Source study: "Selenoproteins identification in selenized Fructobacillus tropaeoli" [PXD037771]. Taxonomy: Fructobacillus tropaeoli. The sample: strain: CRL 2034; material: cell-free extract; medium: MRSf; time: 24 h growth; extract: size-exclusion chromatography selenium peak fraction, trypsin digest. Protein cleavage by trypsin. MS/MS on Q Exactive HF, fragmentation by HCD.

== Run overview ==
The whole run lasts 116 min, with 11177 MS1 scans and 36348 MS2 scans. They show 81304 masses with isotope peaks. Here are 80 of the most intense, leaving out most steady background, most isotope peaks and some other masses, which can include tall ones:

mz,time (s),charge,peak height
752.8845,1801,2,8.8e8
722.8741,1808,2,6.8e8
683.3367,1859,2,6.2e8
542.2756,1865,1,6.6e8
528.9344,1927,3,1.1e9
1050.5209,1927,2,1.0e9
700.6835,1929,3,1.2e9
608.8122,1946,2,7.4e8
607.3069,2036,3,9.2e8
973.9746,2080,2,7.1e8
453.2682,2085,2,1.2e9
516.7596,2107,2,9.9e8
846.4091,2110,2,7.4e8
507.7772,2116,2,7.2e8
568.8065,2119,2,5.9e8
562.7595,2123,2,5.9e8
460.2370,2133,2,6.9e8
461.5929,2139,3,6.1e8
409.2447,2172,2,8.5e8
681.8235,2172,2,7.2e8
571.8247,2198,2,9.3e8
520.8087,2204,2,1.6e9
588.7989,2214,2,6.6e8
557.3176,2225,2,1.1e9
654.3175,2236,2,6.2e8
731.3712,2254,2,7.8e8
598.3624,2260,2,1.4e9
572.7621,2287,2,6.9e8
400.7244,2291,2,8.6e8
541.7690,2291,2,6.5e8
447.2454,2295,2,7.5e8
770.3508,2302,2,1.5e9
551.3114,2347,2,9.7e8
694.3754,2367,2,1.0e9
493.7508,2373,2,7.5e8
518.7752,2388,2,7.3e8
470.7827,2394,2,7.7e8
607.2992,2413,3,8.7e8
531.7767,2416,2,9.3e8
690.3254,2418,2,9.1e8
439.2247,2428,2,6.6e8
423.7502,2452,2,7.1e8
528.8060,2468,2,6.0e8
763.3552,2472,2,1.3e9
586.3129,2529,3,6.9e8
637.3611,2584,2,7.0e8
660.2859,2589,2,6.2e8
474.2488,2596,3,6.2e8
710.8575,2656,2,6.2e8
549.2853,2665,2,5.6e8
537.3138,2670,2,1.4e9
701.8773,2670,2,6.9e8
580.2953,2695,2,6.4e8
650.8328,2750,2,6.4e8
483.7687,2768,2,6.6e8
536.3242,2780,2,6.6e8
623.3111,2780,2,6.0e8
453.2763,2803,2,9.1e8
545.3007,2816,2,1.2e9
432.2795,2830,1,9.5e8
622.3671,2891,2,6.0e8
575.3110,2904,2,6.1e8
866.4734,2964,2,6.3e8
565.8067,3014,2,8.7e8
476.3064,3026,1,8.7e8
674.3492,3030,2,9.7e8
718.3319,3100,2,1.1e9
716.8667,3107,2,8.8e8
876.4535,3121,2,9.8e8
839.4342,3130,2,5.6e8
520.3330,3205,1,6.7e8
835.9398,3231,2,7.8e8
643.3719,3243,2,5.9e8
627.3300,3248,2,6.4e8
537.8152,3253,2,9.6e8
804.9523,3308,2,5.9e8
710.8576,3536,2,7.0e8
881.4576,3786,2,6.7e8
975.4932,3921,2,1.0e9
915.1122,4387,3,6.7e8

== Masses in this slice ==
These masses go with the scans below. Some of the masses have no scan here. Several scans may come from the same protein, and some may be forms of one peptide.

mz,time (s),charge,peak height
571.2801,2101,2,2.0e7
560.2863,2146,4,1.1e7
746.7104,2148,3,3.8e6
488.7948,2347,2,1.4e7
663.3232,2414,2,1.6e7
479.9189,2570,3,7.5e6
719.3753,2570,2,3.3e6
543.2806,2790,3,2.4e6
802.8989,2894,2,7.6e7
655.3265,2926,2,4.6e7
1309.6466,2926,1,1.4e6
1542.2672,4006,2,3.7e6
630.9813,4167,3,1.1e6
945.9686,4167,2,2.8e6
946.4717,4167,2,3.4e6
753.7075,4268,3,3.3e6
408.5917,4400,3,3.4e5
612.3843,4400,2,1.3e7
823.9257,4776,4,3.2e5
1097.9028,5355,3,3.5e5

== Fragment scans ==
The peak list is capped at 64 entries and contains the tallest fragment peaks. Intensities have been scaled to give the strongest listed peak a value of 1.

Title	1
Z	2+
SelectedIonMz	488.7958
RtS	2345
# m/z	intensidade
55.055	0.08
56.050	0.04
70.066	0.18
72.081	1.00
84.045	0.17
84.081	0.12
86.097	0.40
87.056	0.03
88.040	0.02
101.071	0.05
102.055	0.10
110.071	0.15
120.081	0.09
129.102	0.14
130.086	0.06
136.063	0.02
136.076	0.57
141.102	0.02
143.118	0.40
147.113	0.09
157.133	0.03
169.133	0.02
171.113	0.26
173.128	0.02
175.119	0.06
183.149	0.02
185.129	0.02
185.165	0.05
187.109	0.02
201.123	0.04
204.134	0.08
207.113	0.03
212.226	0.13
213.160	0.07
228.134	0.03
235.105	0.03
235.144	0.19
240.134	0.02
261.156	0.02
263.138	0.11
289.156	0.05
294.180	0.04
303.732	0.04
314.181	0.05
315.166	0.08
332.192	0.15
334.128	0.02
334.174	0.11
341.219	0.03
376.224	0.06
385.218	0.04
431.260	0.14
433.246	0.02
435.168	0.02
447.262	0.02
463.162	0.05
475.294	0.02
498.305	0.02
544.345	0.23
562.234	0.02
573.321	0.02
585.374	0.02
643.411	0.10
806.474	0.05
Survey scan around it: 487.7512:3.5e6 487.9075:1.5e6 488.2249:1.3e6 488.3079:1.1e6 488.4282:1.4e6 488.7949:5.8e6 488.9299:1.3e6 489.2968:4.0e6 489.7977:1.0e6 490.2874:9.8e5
Match: VAYVLVQGK (99%)
Protein: CspA family (CspC) (R53137_KAKDMLNK_00562, A0ABM9MS70)
Ions assigned: 72.081 (imm. V), 84.045 (imm. Q-NH3), 84.081 (imm. K-NH3), 86.097 (imm. L/I), 101.071 (imm. Q), 129.102 (y1-H2O+), 130.086 (y1-NH3+), 136.076 (imm. Y), 143.118 (a2+), 147.113 (y1+), 171.113 (b2+), 185.165 (internal VL-CO), 187.109 (y2-NH3+), 204.134 (y2+), 207.113 (internal AY-CO), 213.160 (internal VL), 228.134 (internal VQ), 235.105 (internal AY), 235.144 (internal YV-CO), 263.138 (internal YV), 314.181 (y3-H2O+), 315.166 (y3-NH3+), 332.192 (y3+), 334.174 (b3+), 341.219 (internal LVQ), 376.224 (internal YVL), 431.260 (y4+), 433.246 (b4+), 447.262 (internal AYVL), 475.294 (internal YVLV), 544.345 (y5+), 643.411 (y6+), 806.474 (y7+)

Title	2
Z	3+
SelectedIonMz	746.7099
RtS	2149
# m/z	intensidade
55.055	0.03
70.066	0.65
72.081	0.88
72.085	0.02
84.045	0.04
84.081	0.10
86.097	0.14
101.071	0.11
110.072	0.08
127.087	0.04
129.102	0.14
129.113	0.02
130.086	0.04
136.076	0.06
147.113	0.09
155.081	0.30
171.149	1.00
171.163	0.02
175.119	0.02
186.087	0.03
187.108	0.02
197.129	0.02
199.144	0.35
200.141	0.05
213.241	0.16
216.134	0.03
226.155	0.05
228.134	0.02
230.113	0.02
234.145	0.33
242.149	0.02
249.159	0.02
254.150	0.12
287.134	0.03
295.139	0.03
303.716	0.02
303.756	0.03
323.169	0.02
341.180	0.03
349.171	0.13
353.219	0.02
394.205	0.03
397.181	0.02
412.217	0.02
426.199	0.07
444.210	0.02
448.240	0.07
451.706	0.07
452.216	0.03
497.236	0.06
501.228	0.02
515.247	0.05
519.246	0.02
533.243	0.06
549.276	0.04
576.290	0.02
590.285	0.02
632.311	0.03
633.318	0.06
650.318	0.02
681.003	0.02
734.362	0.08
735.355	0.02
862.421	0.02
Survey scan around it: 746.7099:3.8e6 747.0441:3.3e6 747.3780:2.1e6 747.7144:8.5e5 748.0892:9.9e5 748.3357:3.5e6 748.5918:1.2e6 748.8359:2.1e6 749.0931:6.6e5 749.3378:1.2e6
Match: VVPGVSAHTHDYIQTGQVDSK (99%)
Protein: Diaminopimelate decarboxylase (lysA, A0ABN9YMZ6)
Ions assigned: 70.066 (imm. P), 72.081 (imm. V), 84.045 (imm. Q-NH3), 84.081 (imm. K-NH3), 86.097 (imm. L/I), 101.071 (imm. Q), 110.072 (imm. H), 127.087 (internal PG-CO), 129.102 (y1-H2O+), 130.086 (y1-NH3+), 136.076 (imm. Y), 147.113 (y1+), 155.081 (internal PG), 171.149 (a2+), 186.087 (internal GQ), 187.108 (internal VS), 197.129 (internal VP), 199.144 (b2+), 200.141 (internal QV-CO), 216.134 (y2-H2O+), 228.134 (internal QV), 230.113 (internal QT), 234.145 (y2+), 242.149 (internal IQ), 254.150 (internal VPG), 287.134 (internal QTG), 341.180 (internal PGVS), 349.171 (y3+), 353.219 (b4+), 397.181 (internal SAHT), 412.217 (internal PGVSA), 448.240 (y4+), 549.276 (internal PGVSAH), 576.290 (y5+), 632.311 (b12++), 633.318 (y6+), 734.362 (y7+), 862.421 (y8+)

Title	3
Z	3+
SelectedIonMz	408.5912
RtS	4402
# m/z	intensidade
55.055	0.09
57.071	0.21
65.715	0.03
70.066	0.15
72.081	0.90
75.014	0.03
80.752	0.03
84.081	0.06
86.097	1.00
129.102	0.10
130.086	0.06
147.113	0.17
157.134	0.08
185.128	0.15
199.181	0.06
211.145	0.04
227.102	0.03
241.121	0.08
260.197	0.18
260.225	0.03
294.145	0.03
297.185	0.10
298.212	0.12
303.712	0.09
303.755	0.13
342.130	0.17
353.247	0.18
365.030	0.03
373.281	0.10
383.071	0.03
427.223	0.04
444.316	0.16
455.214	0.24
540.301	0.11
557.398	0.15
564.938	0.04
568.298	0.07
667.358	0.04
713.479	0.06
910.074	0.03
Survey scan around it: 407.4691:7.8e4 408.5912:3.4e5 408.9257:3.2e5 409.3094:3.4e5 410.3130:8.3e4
Match: LPEDLVLALLK (99%)
Protein: Diaminopimelate decarboxylase (lysA, A0ABN9YMZ6)
Ions assigned: 70.066 (imm. P), 72.081 (imm. V), 84.081 (imm. K-NH3), 86.097 (imm. L/I), 129.102 (y1-H2O+), 130.086 (y1-NH3+), 147.113 (y1+), 157.134 (internal LA-CO), 185.128 (internal LA), 211.145 (b2+), 227.102 (internal PE), 260.197 (y2+), 298.212 (internal LAL), 342.130 (internal PED), 373.281 (y3+), 444.316 (y4+), 455.214 (b4+), 540.301 (a5+), 557.398 (y5+), 568.298 (b5+)

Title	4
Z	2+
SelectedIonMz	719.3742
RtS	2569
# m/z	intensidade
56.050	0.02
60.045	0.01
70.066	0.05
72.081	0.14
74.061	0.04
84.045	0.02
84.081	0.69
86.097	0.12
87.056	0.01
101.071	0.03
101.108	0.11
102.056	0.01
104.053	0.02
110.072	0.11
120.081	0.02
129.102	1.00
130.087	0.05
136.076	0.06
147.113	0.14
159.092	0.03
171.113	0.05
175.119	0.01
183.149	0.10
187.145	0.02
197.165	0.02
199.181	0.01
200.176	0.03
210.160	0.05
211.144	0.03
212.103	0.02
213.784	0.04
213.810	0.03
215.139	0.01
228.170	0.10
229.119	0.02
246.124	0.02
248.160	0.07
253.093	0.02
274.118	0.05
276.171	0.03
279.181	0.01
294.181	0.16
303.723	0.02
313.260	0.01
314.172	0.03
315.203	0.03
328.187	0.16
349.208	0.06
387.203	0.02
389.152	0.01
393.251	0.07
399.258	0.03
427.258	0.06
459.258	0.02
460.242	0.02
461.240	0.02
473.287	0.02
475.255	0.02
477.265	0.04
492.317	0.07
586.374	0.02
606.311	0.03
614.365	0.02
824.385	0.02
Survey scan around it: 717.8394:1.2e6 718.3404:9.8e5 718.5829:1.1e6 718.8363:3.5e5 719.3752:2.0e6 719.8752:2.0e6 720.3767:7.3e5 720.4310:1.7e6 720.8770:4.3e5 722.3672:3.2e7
Match: KVSWLSMEQTTK (99%)
Protein: Preprotein translocase subunit SecE (SecE) (FTRO_0070730, A0A3F3HGB2)
Ions assigned: 60.045 (imm. S), 72.081 (imm. V), 74.061 (imm. T), 84.045 (imm. E-H2O), 84.081 (imm. K-NH3), 86.097 (imm. L/I), 101.071 (imm. Q), 101.108 (a1+), 102.056 (imm. E), 104.053 (imm. M), 129.102 (y1-H2O+), 130.087 (y1-NH3+), 147.113 (y1+), 159.092 (imm. W), 200.176 (a2+), 210.160 (b2-H2O+), 211.144 (b2-NH3+), 228.170 (b2+), 248.160 (y2+), 315.203 (b3+), 349.208 (y3+), 387.203 (internal SWL), 459.258 (y4-H2O+), 460.242 (y4-NH3+), 477.265 (y4+), 586.374 (a5+), 606.311 (y5+), 614.365 (b5+), 824.385 (y7+)

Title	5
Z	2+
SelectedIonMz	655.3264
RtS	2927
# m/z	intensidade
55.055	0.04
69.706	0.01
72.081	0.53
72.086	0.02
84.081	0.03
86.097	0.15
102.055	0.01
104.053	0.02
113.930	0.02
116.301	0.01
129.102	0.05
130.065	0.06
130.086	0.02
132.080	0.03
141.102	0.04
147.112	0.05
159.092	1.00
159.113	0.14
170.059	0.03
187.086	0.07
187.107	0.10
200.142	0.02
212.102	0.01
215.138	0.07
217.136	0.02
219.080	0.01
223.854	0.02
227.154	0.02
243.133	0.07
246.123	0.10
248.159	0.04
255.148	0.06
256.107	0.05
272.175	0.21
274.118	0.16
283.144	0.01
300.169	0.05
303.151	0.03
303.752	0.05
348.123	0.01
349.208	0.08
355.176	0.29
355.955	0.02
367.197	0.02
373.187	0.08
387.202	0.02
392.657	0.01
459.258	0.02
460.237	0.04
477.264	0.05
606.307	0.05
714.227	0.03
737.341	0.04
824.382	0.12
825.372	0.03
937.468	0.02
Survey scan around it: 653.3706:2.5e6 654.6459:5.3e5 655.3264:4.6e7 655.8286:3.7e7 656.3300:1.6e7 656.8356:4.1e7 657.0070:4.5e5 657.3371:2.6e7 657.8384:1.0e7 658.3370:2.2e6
Compared with scan 4, this peptide measures about 128.10 Da lighter. Shared peaks include that scan's y1+, y2+, y3+, y4+, y5+ and y7+. Moved by the same mass: that scan's b3+ to 187.107 (b2+ here).
Match: VSWLSMEQTTK (99%)
Protein: Preprotein translocase subunit SecE (SecE) (FTRO_0070730, A0A3F3HGB2)
Ions assigned: 72.081 (imm. V), 84.081 (imm. K-NH3), 86.097 (imm. L/I), 102.055 (imm. E), 104.053 (imm. M), 129.102 (y1-H2O+), 130.086 (y1-NH3+), 147.112 (y1+), 159.092 (imm. W), 159.113 (a2+), 187.107 (b2+), 219.080 (internal SM), 246.123 (internal SW-CO), 248.159 (y2+), 256.107 (internal SW-H2O), 272.175 (internal WL-CO), 274.118 (internal SW), 300.169 (internal WL), 348.123 (internal SME), 349.208 (y3+), 355.176 (b3-H2O+), 373.187 (b3+), 387.202 (internal SWL), 459.258 (y4-H2O+), 460.237 (y4-NH3+), 477.264 (y4+), 606.307 (y5+), 737.341 (y6+), 824.382 (y7+), 937.468 (y8+)

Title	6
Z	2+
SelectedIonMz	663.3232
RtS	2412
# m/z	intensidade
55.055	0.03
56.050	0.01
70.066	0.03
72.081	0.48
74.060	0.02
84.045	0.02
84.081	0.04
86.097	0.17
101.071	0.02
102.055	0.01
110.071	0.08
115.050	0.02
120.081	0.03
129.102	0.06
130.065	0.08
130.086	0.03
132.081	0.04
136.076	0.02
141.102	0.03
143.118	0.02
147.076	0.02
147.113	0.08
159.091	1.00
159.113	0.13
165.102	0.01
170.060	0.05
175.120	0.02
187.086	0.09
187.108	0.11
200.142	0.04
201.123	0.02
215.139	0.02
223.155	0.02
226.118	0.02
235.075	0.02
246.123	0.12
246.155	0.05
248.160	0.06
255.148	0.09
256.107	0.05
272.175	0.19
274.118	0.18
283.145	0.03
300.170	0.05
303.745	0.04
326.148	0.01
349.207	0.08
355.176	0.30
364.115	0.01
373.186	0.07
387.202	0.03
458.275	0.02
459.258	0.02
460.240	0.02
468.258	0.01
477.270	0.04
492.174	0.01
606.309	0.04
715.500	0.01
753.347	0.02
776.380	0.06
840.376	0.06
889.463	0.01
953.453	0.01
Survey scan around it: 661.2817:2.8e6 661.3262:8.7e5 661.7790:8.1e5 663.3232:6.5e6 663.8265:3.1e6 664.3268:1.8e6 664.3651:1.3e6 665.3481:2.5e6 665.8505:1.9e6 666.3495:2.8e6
Relative to scan 5, this peptide measures about 15.99 Da heavier. Shared peaks include scan 5's b2+, b3+, y1+, y2+, y3+, y4+ and y5+. Moved by the same mass: scan 5's y6+ to 753.347, y7+ to 840.376, y8+ to 953.453.
Match: VSWLSM(+15.99)EQTTK (99%)
Protein: Preprotein translocase subunit SecE (SecE) (FTRO_0070730, A0A3F3HGB2)
Ions assigned: 72.081 (imm. V), 74.060 (imm. T), 84.045 (imm. E-H2O), 84.081 (imm. K-NH3), 86.097 (imm. L/I), 101.071 (imm. Q), 102.055 (imm. E), 129.102 (y1-H2O+), 130.086 (y1-NH3+), 147.113 (y1+), 159.091 (imm. W), 159.113 (a2+), 187.108 (b2+), 201.123 (internal LS), 235.075 (internal SM(+15.99)), 246.123 (internal SW-CO), 248.160 (y2+), 256.107 (internal SW-H2O), 272.175 (internal WL-CO), 274.118 (internal SW), 300.170 (internal WL), 349.207 (y3+), 355.176 (b3-H2O+), 364.115 (internal SM(+15.99)E), 373.186 (b3+), 387.202 (internal SWL), 459.258 (y4-H2O+), 460.240 (y4-NH3+), 468.258 (b4-H2O+), 477.270 (y4+), 492.174 (internal SM(+15.99)EQ), 606.309 (y5+), 753.347 (y6+), 776.380 (y7-CH4SO+), 840.376 (y7+), 889.463 (y8-CH4SO+), 953.453 (y8+)

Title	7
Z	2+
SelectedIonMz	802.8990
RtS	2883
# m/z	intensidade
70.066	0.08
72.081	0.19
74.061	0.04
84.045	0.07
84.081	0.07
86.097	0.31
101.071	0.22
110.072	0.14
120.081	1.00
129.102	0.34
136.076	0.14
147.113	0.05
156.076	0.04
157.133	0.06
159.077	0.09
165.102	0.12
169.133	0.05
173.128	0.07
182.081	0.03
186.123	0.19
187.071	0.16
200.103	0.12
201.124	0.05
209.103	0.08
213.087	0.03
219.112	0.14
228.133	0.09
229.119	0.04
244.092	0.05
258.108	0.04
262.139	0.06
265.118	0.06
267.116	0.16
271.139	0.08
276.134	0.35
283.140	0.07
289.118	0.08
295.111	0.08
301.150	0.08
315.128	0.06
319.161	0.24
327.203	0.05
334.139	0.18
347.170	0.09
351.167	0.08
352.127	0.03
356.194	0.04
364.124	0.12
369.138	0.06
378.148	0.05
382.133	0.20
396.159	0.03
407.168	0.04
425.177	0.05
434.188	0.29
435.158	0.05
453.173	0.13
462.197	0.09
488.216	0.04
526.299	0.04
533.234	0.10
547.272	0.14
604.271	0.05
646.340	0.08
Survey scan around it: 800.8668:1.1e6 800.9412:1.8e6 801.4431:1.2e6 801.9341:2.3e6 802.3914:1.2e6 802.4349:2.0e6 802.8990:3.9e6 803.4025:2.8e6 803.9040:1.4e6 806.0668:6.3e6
Match: DAFQAAQVQVIDGKD (99%)
Protein: CspA family (CspC) (R53137_KAKDMLNK_00562, A0ABM9MS70)
Ions assigned: 72.081 (imm. V), 84.045 (imm. Q-NH3), 84.081 (imm. K-NH3), 86.097 (imm. L/I), 101.071 (imm. Q), 120.081 (imm. F), 159.077 (a2+), 186.123 (internal GK), 187.071 (b2+), 200.103 (internal QA), 201.124 (internal ID-CO), 219.112 (internal AF), 228.133 (internal QV), 229.119 (internal ID), 262.139 (y2+), 271.139 (internal QAA), 276.134 (internal FQ), 301.150 (y3-H2O+), 319.161 (y3+), 327.203 (internal VQV), 334.139 (b3+), 347.170 (internal AFQ), 356.194 (internal QVQ), 434.188 (y4+), 462.197 (b4+), 533.234 (b5+), 547.272 (y5+), 604.271 (b6+), 646.340 (y6+)

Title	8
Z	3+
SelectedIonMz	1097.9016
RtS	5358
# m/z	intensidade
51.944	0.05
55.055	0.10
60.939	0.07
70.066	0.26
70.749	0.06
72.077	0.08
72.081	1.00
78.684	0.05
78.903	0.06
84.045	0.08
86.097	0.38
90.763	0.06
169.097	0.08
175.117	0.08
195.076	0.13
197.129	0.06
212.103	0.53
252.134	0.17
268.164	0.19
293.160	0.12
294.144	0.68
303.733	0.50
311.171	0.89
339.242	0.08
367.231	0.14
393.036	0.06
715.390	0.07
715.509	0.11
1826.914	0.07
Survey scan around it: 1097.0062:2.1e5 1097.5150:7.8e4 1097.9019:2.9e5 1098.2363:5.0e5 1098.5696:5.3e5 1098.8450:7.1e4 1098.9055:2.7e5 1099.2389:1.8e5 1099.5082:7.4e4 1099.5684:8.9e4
Match: NPVPAVVFVENGLSQLVVEGESLADLTSHDR (60%) / other (40%)
Protein: Diaminopimelate decarboxylase (lysA, A0ABN9YMZ6), if the peptide is right
Ions assigned: 70.066 (imm. P), 72.081 (imm. V), 84.045 (imm. E-H2O), 86.097 (imm. L/I), 169.097 (internal PA), 175.117 (y1+), 195.076 (b2-NH3+), 197.129 (internal PV), 212.103 (b2+), 268.164 (internal VPA), 293.160 (b3-H2O+), 294.144 (b3-NH3+), 311.171 (b3+), 367.231 (internal VPAV)

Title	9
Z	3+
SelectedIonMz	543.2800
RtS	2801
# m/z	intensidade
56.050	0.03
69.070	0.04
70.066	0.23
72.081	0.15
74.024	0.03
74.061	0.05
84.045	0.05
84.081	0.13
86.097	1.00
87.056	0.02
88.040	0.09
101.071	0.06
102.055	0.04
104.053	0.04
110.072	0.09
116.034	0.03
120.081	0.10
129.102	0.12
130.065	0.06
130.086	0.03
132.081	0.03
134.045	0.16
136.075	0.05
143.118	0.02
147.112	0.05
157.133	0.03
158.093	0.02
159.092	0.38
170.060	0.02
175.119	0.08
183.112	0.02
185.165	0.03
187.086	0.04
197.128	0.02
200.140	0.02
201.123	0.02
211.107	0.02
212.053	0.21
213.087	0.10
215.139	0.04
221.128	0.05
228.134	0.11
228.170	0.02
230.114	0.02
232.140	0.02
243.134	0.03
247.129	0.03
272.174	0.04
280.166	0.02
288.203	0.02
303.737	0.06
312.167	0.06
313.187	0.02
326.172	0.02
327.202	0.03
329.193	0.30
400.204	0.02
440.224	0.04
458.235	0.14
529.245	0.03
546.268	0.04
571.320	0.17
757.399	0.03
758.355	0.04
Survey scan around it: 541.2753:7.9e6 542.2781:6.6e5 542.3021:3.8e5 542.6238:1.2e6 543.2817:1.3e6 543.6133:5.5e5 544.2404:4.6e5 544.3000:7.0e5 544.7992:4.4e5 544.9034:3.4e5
Match: KGMTQPDIWIEPGR (99%)
Protein: Diaminopimelate decarboxylase (lysA, A0ABN9YMZ6)
Ions assigned: 70.066 (imm. P), 74.061 (imm. T), 84.045 (imm. E-H2O), 84.081 (imm. K-NH3), 86.097 (imm. L/I), 88.040 (imm. D), 101.071 (imm. Q), 102.055 (imm. E), 104.053 (imm. M), 158.093 (y1-NH3+), 159.092 (imm. W), 175.119 (y1+), 213.087 (internal PD), 215.139 (internal IE-CO), 230.114 (internal TQ), 232.140 (y2+), 243.134 (internal IE), 312.167 (y3-NH3+), 326.172 (internal PDI), 329.193 (y3+), 400.204 (b4-H2O+), 440.224 (y4-H2O+), 458.235 (y4+), 529.245 (b5-NH3+), 546.268 (b5+), 571.320 (y5+), 757.399 (y6+), 758.355 (b7+)

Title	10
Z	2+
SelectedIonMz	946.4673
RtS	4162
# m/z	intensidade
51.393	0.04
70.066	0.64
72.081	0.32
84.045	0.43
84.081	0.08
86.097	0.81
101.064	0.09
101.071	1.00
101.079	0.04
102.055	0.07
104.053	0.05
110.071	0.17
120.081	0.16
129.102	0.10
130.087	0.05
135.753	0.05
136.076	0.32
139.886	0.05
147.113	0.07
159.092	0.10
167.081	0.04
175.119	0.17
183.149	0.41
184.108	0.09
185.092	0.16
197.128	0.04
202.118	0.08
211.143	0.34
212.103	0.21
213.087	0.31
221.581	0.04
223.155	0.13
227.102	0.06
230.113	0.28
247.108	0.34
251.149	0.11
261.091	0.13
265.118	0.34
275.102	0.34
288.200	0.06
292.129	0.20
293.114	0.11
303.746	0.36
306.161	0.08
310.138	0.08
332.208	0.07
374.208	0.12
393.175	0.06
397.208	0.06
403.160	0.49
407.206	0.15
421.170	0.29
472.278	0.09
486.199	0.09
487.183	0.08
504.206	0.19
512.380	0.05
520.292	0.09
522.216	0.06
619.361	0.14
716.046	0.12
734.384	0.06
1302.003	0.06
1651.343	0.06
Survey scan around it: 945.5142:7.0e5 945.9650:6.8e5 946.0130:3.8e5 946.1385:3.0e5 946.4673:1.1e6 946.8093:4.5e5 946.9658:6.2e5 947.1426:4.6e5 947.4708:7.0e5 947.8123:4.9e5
Match: EYQTPLYVYDVLTMR as its M+1 isotope (99%)
Protein: Diaminopimelate decarboxylase (lysA, A0ABN9YMZ6)
Ions assigned: 70.066 (imm. P), 72.081 (imm. V), 84.045 (imm. E-H2O), 86.097 (imm. L/I), 101.071 (imm. Q), 102.055 (a1+), 104.053 (imm. M), 136.076 (imm. Y), 175.119 (y1+), 183.149 (internal PL-CO), 202.118 (internal QT-CO), 211.143 (internal PL), 212.103 (internal QT-H2O), 230.113 (internal QT), 265.118 (a2+), 275.102 (b2-H2O+), 292.129 (internal YQ), 293.114 (b2+), 306.161 (y2+), 374.208 (internal PLY), 393.175 (a3+), 403.160 (b3-H2O+), 407.206 (y3+), 421.170 (b3+), 504.206 (b4-H2O+), 520.292 (y4+), 522.216 (b4+), 619.361 (y5+), 734.384 (y6+)

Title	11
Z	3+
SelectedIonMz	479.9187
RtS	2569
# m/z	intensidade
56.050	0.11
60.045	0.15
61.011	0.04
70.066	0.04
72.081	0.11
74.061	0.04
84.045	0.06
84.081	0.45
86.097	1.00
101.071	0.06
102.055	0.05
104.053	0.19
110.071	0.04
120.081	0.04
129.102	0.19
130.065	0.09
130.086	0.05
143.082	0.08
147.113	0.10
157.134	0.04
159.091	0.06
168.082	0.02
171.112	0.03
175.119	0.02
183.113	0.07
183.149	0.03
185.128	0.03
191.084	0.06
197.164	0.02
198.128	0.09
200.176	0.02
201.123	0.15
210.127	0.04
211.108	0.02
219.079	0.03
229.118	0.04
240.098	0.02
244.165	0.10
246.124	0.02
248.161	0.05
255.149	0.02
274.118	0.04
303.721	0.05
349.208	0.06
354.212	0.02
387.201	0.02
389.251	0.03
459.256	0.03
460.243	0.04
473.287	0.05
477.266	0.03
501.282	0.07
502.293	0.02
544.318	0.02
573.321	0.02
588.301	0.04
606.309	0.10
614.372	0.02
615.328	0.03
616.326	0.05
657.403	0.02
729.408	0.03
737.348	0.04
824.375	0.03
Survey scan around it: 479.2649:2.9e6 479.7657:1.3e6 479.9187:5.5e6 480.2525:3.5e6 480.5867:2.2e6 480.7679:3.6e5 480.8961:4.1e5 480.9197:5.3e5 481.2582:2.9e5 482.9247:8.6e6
Same neutral mass as scan 4, at another charge and at about the same time. Recurring here: scan 4's b5+, y1+, y2+, y3+, y4+, y5+ and y7+.
Match: KVSWLSMEQTTK (99%)
Protein: Preprotein translocase subunit SecE (SecE) (FTRO_0070730, A0A3F3HGB2)
Ions assigned: 60.045 (imm. S), 72.081 (imm. V), 74.061 (y1++), 84.045 (imm. E-H2O), 84.081 (imm. K-NH3), 86.097 (imm. L/I), 101.071 (imm. Q), 102.055 (imm. E), 104.053 (imm. M), 129.102 (y1-H2O+), 130.086 (y1-NH3+), 147.113 (y1+), 159.091 (imm. W), 183.113 (internal LS-H2O), 191.084 (internal SM-CO), 200.176 (a2+), 201.123 (internal LS), 219.079 (internal SM), 246.124 (internal SW-CO), 248.161 (y2+), 274.118 (internal SW), 349.208 (y3+), 387.201 (internal SWL), 459.256 (y4-H2O+), 460.243 (y4-NH3+), 473.287 (a4+), 477.266 (y4+), 501.282 (b4+), 588.301 (y5-H2O+), 606.309 (y5+), 614.372 (b5+), 737.348 (y6+), 824.375 (y7+)

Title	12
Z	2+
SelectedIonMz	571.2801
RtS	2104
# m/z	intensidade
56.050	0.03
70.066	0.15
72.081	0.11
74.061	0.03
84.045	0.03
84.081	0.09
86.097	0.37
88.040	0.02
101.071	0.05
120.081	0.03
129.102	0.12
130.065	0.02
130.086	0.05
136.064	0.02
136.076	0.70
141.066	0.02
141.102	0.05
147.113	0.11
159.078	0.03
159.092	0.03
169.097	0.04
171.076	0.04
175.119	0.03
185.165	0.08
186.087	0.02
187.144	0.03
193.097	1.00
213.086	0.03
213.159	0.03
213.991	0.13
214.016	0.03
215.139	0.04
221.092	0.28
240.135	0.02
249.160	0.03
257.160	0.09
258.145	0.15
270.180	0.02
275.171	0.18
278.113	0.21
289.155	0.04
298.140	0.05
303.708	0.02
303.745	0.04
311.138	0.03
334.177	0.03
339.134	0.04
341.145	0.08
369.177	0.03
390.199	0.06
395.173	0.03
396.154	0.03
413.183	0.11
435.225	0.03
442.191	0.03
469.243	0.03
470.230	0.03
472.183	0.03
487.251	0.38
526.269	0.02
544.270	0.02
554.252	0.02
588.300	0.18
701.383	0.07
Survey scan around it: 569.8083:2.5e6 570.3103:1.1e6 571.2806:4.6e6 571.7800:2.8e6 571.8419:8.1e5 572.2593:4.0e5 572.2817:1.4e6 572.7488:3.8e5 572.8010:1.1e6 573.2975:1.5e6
Match: GYGYITPDQK (99%)
Protein: CspA family (CspC) (R53137_KAKDMLNK_00562, A0ABM9MS70)
Ions assigned: 70.066 (imm. P), 74.061 (imm. T), 84.045 (imm. Q-NH3), 84.081 (imm. K-NH3), 86.097 (imm. L/I), 88.040 (imm. D), 101.071 (imm. Q), 129.102 (y1-H2O+), 130.086 (y1-NH3+), 136.076 (imm. Y), 147.113 (y1+), 187.144 (internal IT-CO), 193.097 (a2+), 213.086 (internal PD), 215.139 (internal IT), 221.092 (b2+), 257.160 (y2-H2O+), 258.145 (y2-NH3+), 275.171 (y2+), 278.113 (b3+), 334.177 (internal GYI), 341.145 (internal PDQ), 390.199 (y3+), 435.225 (internal GYIT), 442.191 (internal TPDQ), 469.243 (y4-H2O+), 487.251 (y4+), 588.300 (y5+), 701.383 (y6+)

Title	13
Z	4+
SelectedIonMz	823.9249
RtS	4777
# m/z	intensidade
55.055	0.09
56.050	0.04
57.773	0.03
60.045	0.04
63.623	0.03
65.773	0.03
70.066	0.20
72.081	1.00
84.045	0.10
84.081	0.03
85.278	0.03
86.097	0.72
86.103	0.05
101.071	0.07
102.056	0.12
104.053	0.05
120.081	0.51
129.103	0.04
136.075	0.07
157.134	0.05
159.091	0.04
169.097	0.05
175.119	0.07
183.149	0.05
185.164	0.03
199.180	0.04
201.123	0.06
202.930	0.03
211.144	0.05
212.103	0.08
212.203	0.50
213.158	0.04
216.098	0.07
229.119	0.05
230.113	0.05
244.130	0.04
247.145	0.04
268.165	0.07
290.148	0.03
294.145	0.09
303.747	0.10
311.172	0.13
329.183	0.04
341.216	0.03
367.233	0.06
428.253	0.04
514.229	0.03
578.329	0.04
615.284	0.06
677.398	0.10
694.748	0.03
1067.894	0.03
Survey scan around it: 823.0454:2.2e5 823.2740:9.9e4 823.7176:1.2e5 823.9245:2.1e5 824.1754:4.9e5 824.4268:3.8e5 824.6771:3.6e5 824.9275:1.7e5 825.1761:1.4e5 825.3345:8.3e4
Match: NPVPAVVFVEN(+0.98)GLSQLVVEGESLADLTSHDR (75%) / NPVPAVVFVENGLSQLVVEGESLADLTSHDR as its M+1 isotope (10%) / other (15%)
Protein: Diaminopimelate decarboxylase (lysA, A0ABN9YMZ6)
Ions assigned for the leading candidate: 60.045 (imm. S), 70.066 (imm. P), 72.081 (imm. V), 84.045 (imm. E-H2O), 86.097 (imm. L/I), 101.071 (imm. Q), 102.056 (imm. E), 120.081 (imm. F), 169.097 (internal PA), 175.119 (y1+), 185.164 (internal LV-CO), 201.123 (internal LS), 212.103 (b2+), 213.158 (internal LV), 216.098 (internal SQ), 229.119 (internal VE), 247.145 (internal VF), 268.165 (internal VPA), 290.148 (y2+), 294.145 (b3-NH3+), 311.172 (b3+), 329.183 (internal LSQ), 341.216 (internal QLV), 367.233 (internal VPAV), 428.253 (internal SQLV), 578.329 (b6+), 615.284 (y5+), 677.398 (b7+)

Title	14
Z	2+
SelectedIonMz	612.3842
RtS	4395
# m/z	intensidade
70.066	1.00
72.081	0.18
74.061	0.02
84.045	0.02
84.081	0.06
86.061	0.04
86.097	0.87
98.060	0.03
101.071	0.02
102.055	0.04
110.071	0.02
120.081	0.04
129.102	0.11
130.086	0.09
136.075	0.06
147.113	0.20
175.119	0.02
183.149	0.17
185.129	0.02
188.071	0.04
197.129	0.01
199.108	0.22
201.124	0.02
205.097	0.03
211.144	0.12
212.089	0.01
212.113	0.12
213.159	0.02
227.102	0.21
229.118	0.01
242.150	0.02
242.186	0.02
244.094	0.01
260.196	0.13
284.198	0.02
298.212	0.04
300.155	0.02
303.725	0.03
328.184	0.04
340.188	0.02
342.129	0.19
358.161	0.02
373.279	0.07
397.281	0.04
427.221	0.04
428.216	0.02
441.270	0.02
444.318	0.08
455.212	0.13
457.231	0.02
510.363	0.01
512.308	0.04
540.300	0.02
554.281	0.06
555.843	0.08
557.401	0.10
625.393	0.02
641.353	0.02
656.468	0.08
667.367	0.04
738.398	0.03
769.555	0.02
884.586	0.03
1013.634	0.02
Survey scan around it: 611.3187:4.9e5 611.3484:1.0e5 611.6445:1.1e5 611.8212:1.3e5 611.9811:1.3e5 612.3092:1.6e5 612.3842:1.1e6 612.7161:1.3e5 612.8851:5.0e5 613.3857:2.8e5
Same neutral mass as scan 3, in a different charge state and at about the same time. Recurring here: scan 3's b2+, b4+, y1+, y2+, y3+, y4+ and y5+.
Match: LPEDLVLALLK (99%)
Protein: Diaminopimelate decarboxylase (lysA, A0ABN9YMZ6)
Ions assigned: 70.066 (imm. P), 72.081 (imm. V), 84.045 (imm. E-H2O), 84.081 (imm. K-NH3), 86.097 (imm. L/I), 102.055 (imm. E), 129.102 (y1-H2O+), 130.086 (y1-NH3+), 147.113 (y1+), 183.149 (a2+), 185.129 (internal LA), 199.108 (internal PE-CO), 201.124 (internal DL-CO), 211.144 (b2+), 213.159 (internal LV), 227.102 (internal PE), 229.118 (internal DL), 242.186 (y2-H2O+), 260.196 (y2+), 284.198 (internal VLA), 298.212 (internal LAL), 328.184 (internal DLV), 340.188 (b3+), 342.129 (internal PED), 358.161 (internal EDL), 373.279 (y3+), 397.281 (internal LVLA), 427.221 (a4+), 441.270 (internal DLVL), 444.318 (y4+), 455.212 (b4+), 457.231 (internal EDLV), 554.281 (internal PEDLV), 555.843 (y10++), 557.401 (y5+), 656.468 (y6+), 667.367 (b6+), 769.555 (y7+), 884.586 (y8+), 1013.634 (y9+)

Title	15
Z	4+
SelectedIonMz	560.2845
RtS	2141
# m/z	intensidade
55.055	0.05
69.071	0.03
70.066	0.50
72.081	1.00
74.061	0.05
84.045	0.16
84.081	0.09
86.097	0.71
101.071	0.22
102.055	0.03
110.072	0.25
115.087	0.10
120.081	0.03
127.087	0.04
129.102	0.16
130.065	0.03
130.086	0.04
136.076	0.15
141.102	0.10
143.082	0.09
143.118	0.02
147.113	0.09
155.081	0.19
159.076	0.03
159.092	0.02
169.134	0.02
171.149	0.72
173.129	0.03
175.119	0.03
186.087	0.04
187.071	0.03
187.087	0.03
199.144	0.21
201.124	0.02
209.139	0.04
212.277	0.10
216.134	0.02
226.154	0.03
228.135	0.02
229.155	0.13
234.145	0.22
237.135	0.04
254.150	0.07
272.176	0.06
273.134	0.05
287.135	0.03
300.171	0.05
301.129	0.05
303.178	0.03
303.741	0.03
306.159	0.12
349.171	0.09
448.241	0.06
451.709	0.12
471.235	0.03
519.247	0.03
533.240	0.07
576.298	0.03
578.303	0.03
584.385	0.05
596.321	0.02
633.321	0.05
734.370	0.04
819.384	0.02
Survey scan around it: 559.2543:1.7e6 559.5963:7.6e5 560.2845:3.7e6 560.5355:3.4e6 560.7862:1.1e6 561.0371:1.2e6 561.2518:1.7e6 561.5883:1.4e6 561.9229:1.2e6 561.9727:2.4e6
The same neutral mass as scan 2, at another charge and at about the same time. The peaks in common include scan 2's b2+, y1+, y2+, y3+, y4+, y5+, y6+ and y7+.
Match: VVPGVSAHTHDYIQTGQVDSK (90%)
Protein: Diaminopimelate decarboxylase (lysA, A0ABN9YMZ6)
Ions assigned: 70.066 (imm. P), 72.081 (imm. V), 74.061 (y1++), 84.045 (imm. Q-NH3), 84.081 (imm. K-NH3), 86.097 (imm. L/I), 101.071 (imm. Q), 110.072 (imm. H), 127.087 (internal PG-CO), 129.102 (y1-H2O+), 130.086 (y1-NH3+), 136.076 (imm. Y), 147.113 (y1+), 155.081 (internal PG), 159.076 (internal SA), 171.149 (a2+), 186.087 (internal GQ), 199.144 (b2+), 216.134 (y2-H2O+), 228.135 (internal QV), 234.145 (y2+), 254.150 (internal VPG), 287.135 (internal QTG), 349.171 (y3+), 448.241 (y4+), 576.298 (y5+), 633.321 (y6+), 734.370 (y7+)

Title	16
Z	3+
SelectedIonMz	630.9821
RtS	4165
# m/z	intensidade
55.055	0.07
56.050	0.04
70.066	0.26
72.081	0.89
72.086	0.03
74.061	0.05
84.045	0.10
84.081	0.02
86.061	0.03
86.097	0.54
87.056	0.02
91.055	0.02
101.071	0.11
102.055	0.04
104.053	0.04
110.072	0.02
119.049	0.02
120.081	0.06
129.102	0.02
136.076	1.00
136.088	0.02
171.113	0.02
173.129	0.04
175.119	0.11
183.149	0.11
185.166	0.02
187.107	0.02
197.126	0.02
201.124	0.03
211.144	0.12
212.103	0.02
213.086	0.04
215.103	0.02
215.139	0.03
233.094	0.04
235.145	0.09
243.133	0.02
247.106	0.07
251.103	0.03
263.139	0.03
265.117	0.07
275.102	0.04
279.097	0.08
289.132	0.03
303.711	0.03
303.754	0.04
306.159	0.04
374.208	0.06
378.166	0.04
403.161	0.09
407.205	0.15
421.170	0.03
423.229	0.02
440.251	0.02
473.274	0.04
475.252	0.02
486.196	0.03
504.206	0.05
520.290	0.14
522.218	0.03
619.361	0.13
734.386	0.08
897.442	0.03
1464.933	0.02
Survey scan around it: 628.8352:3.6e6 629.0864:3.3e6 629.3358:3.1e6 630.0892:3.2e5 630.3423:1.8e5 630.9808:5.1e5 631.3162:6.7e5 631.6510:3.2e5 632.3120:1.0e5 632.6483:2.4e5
Match: EYQTPLYVYDVLTMR (99%)
Protein: Diaminopimelate decarboxylase (lysA, A0ABN9YMZ6)
Ions assigned: 70.066 (imm. P), 72.081 (imm. V), 74.061 (imm. T), 84.045 (imm. E-H2O), 86.097 (imm. L/I), 101.071 (imm. Q), 102.055 (a1+), 104.053 (imm. M), 136.076 (imm. Y), 175.119 (y1+), 183.149 (internal PL-CO), 187.107 (internal DV-CO), 197.126 (internal LT-H2O), 211.144 (internal PL), 215.103 (internal DV), 215.139 (internal LT), 233.094 (internal TM), 235.145 (internal YV-CO), 251.103 (internal YD-CO), 263.139 (internal YV), 265.117 (a2+), 275.102 (b2-H2O+), 279.097 (internal YD), 289.132 (y2-NH3+), 306.159 (y2+), 374.208 (internal PLY), 378.166 (internal VYD), 403.161 (b3-H2O+), 407.205 (y3+), 421.170 (b3+), 440.251 (internal QTPL), 473.274 (internal PLYV), 475.252 (internal TPLY), 504.206 (b4-H2O+), 520.290 (y4+), 522.218 (b4+), 619.361 (y5+), 734.386 (y6+), 897.442 (y7+)

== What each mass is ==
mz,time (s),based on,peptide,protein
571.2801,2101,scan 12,GYGYITPDQK,CspA family (CspC) (A0ABM9MS70)
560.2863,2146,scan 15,VVPGVSAHTHDYIQTGQVDSK,lysA
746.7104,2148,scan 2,VVPGVSAHTHDYIQTGQVDSK,lysA
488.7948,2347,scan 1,VAYVLVQGK,CspA family (CspC) (A0ABM9MS70)
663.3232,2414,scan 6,VSWLSM(+15.99)EQTTK,Preprotein translocase subunit SecE (SecE) (A0A3F3HGB2)
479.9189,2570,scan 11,KVSWLSMEQTTK,Preprotein translocase subunit SecE (SecE) (A0A3F3HGB2)
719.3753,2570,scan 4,KVSWLSMEQTTK,Preprotein translocase subunit SecE (SecE) (A0A3F3HGB2)
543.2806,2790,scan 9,KGMTQPDIWIEPGR,lysA
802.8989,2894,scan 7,DAFQAAQVQVIDGKD,CspA family (CspC) (A0ABM9MS70)
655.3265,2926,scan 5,VSWLSMEQTTK,Preprotein translocase subunit SecE (SecE) (A0A3F3HGB2)
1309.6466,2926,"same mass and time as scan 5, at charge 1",VSWLSMEQTTK,Preprotein translocase subunit SecE (SecE) (A0A3F3HGB2)
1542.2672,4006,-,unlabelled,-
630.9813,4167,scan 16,EYQTPLYVYDVLTMR,lysA
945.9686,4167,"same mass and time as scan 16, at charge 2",EYQTPLYVYDVLTMR,lysA
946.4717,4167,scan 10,EYQTPLYVYDVLTMR as its M+1 isotope,lysA
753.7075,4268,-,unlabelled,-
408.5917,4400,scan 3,LPEDLVLALLK,lysA
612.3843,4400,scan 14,LPEDLVLALLK,lysA
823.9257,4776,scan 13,NPVPAVVFVEN(+0.98)GLSQLVVEGESLADLTSHDR (uncertain),lysA
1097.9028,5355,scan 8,NPVPAVVFVENGLSQLVVEGESLADLTSHDR (uncertain),"lysA, if the peptide is right"

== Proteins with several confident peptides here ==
- Scans 1, 7 and 12: 3 peptides of CspA family (CspC) (R53137_KAKDMLNK_00562, A0ABM9MS70). These scans cover residues 46-55 and 80-103 of its 103 residues.
- Scans 2, 3, 9, 10, 13, 14, 15 and 16: 5 peptides of Diaminopimelate decarboxylase (lysA, A0ABN9YMZ6). These scans cover residues 26-40, 154-174, 255-265, 274-287 and 395-425 of its 433 residues. Scan 8 may belong here too.
- Scans 4, 5, 6 and 11: 2 peptides of Preprotein translocase subunit SecE (SecE) (FTRO_0070730, A0A3F3HGB2). These scans cover residues 14-25 of its 58 residues.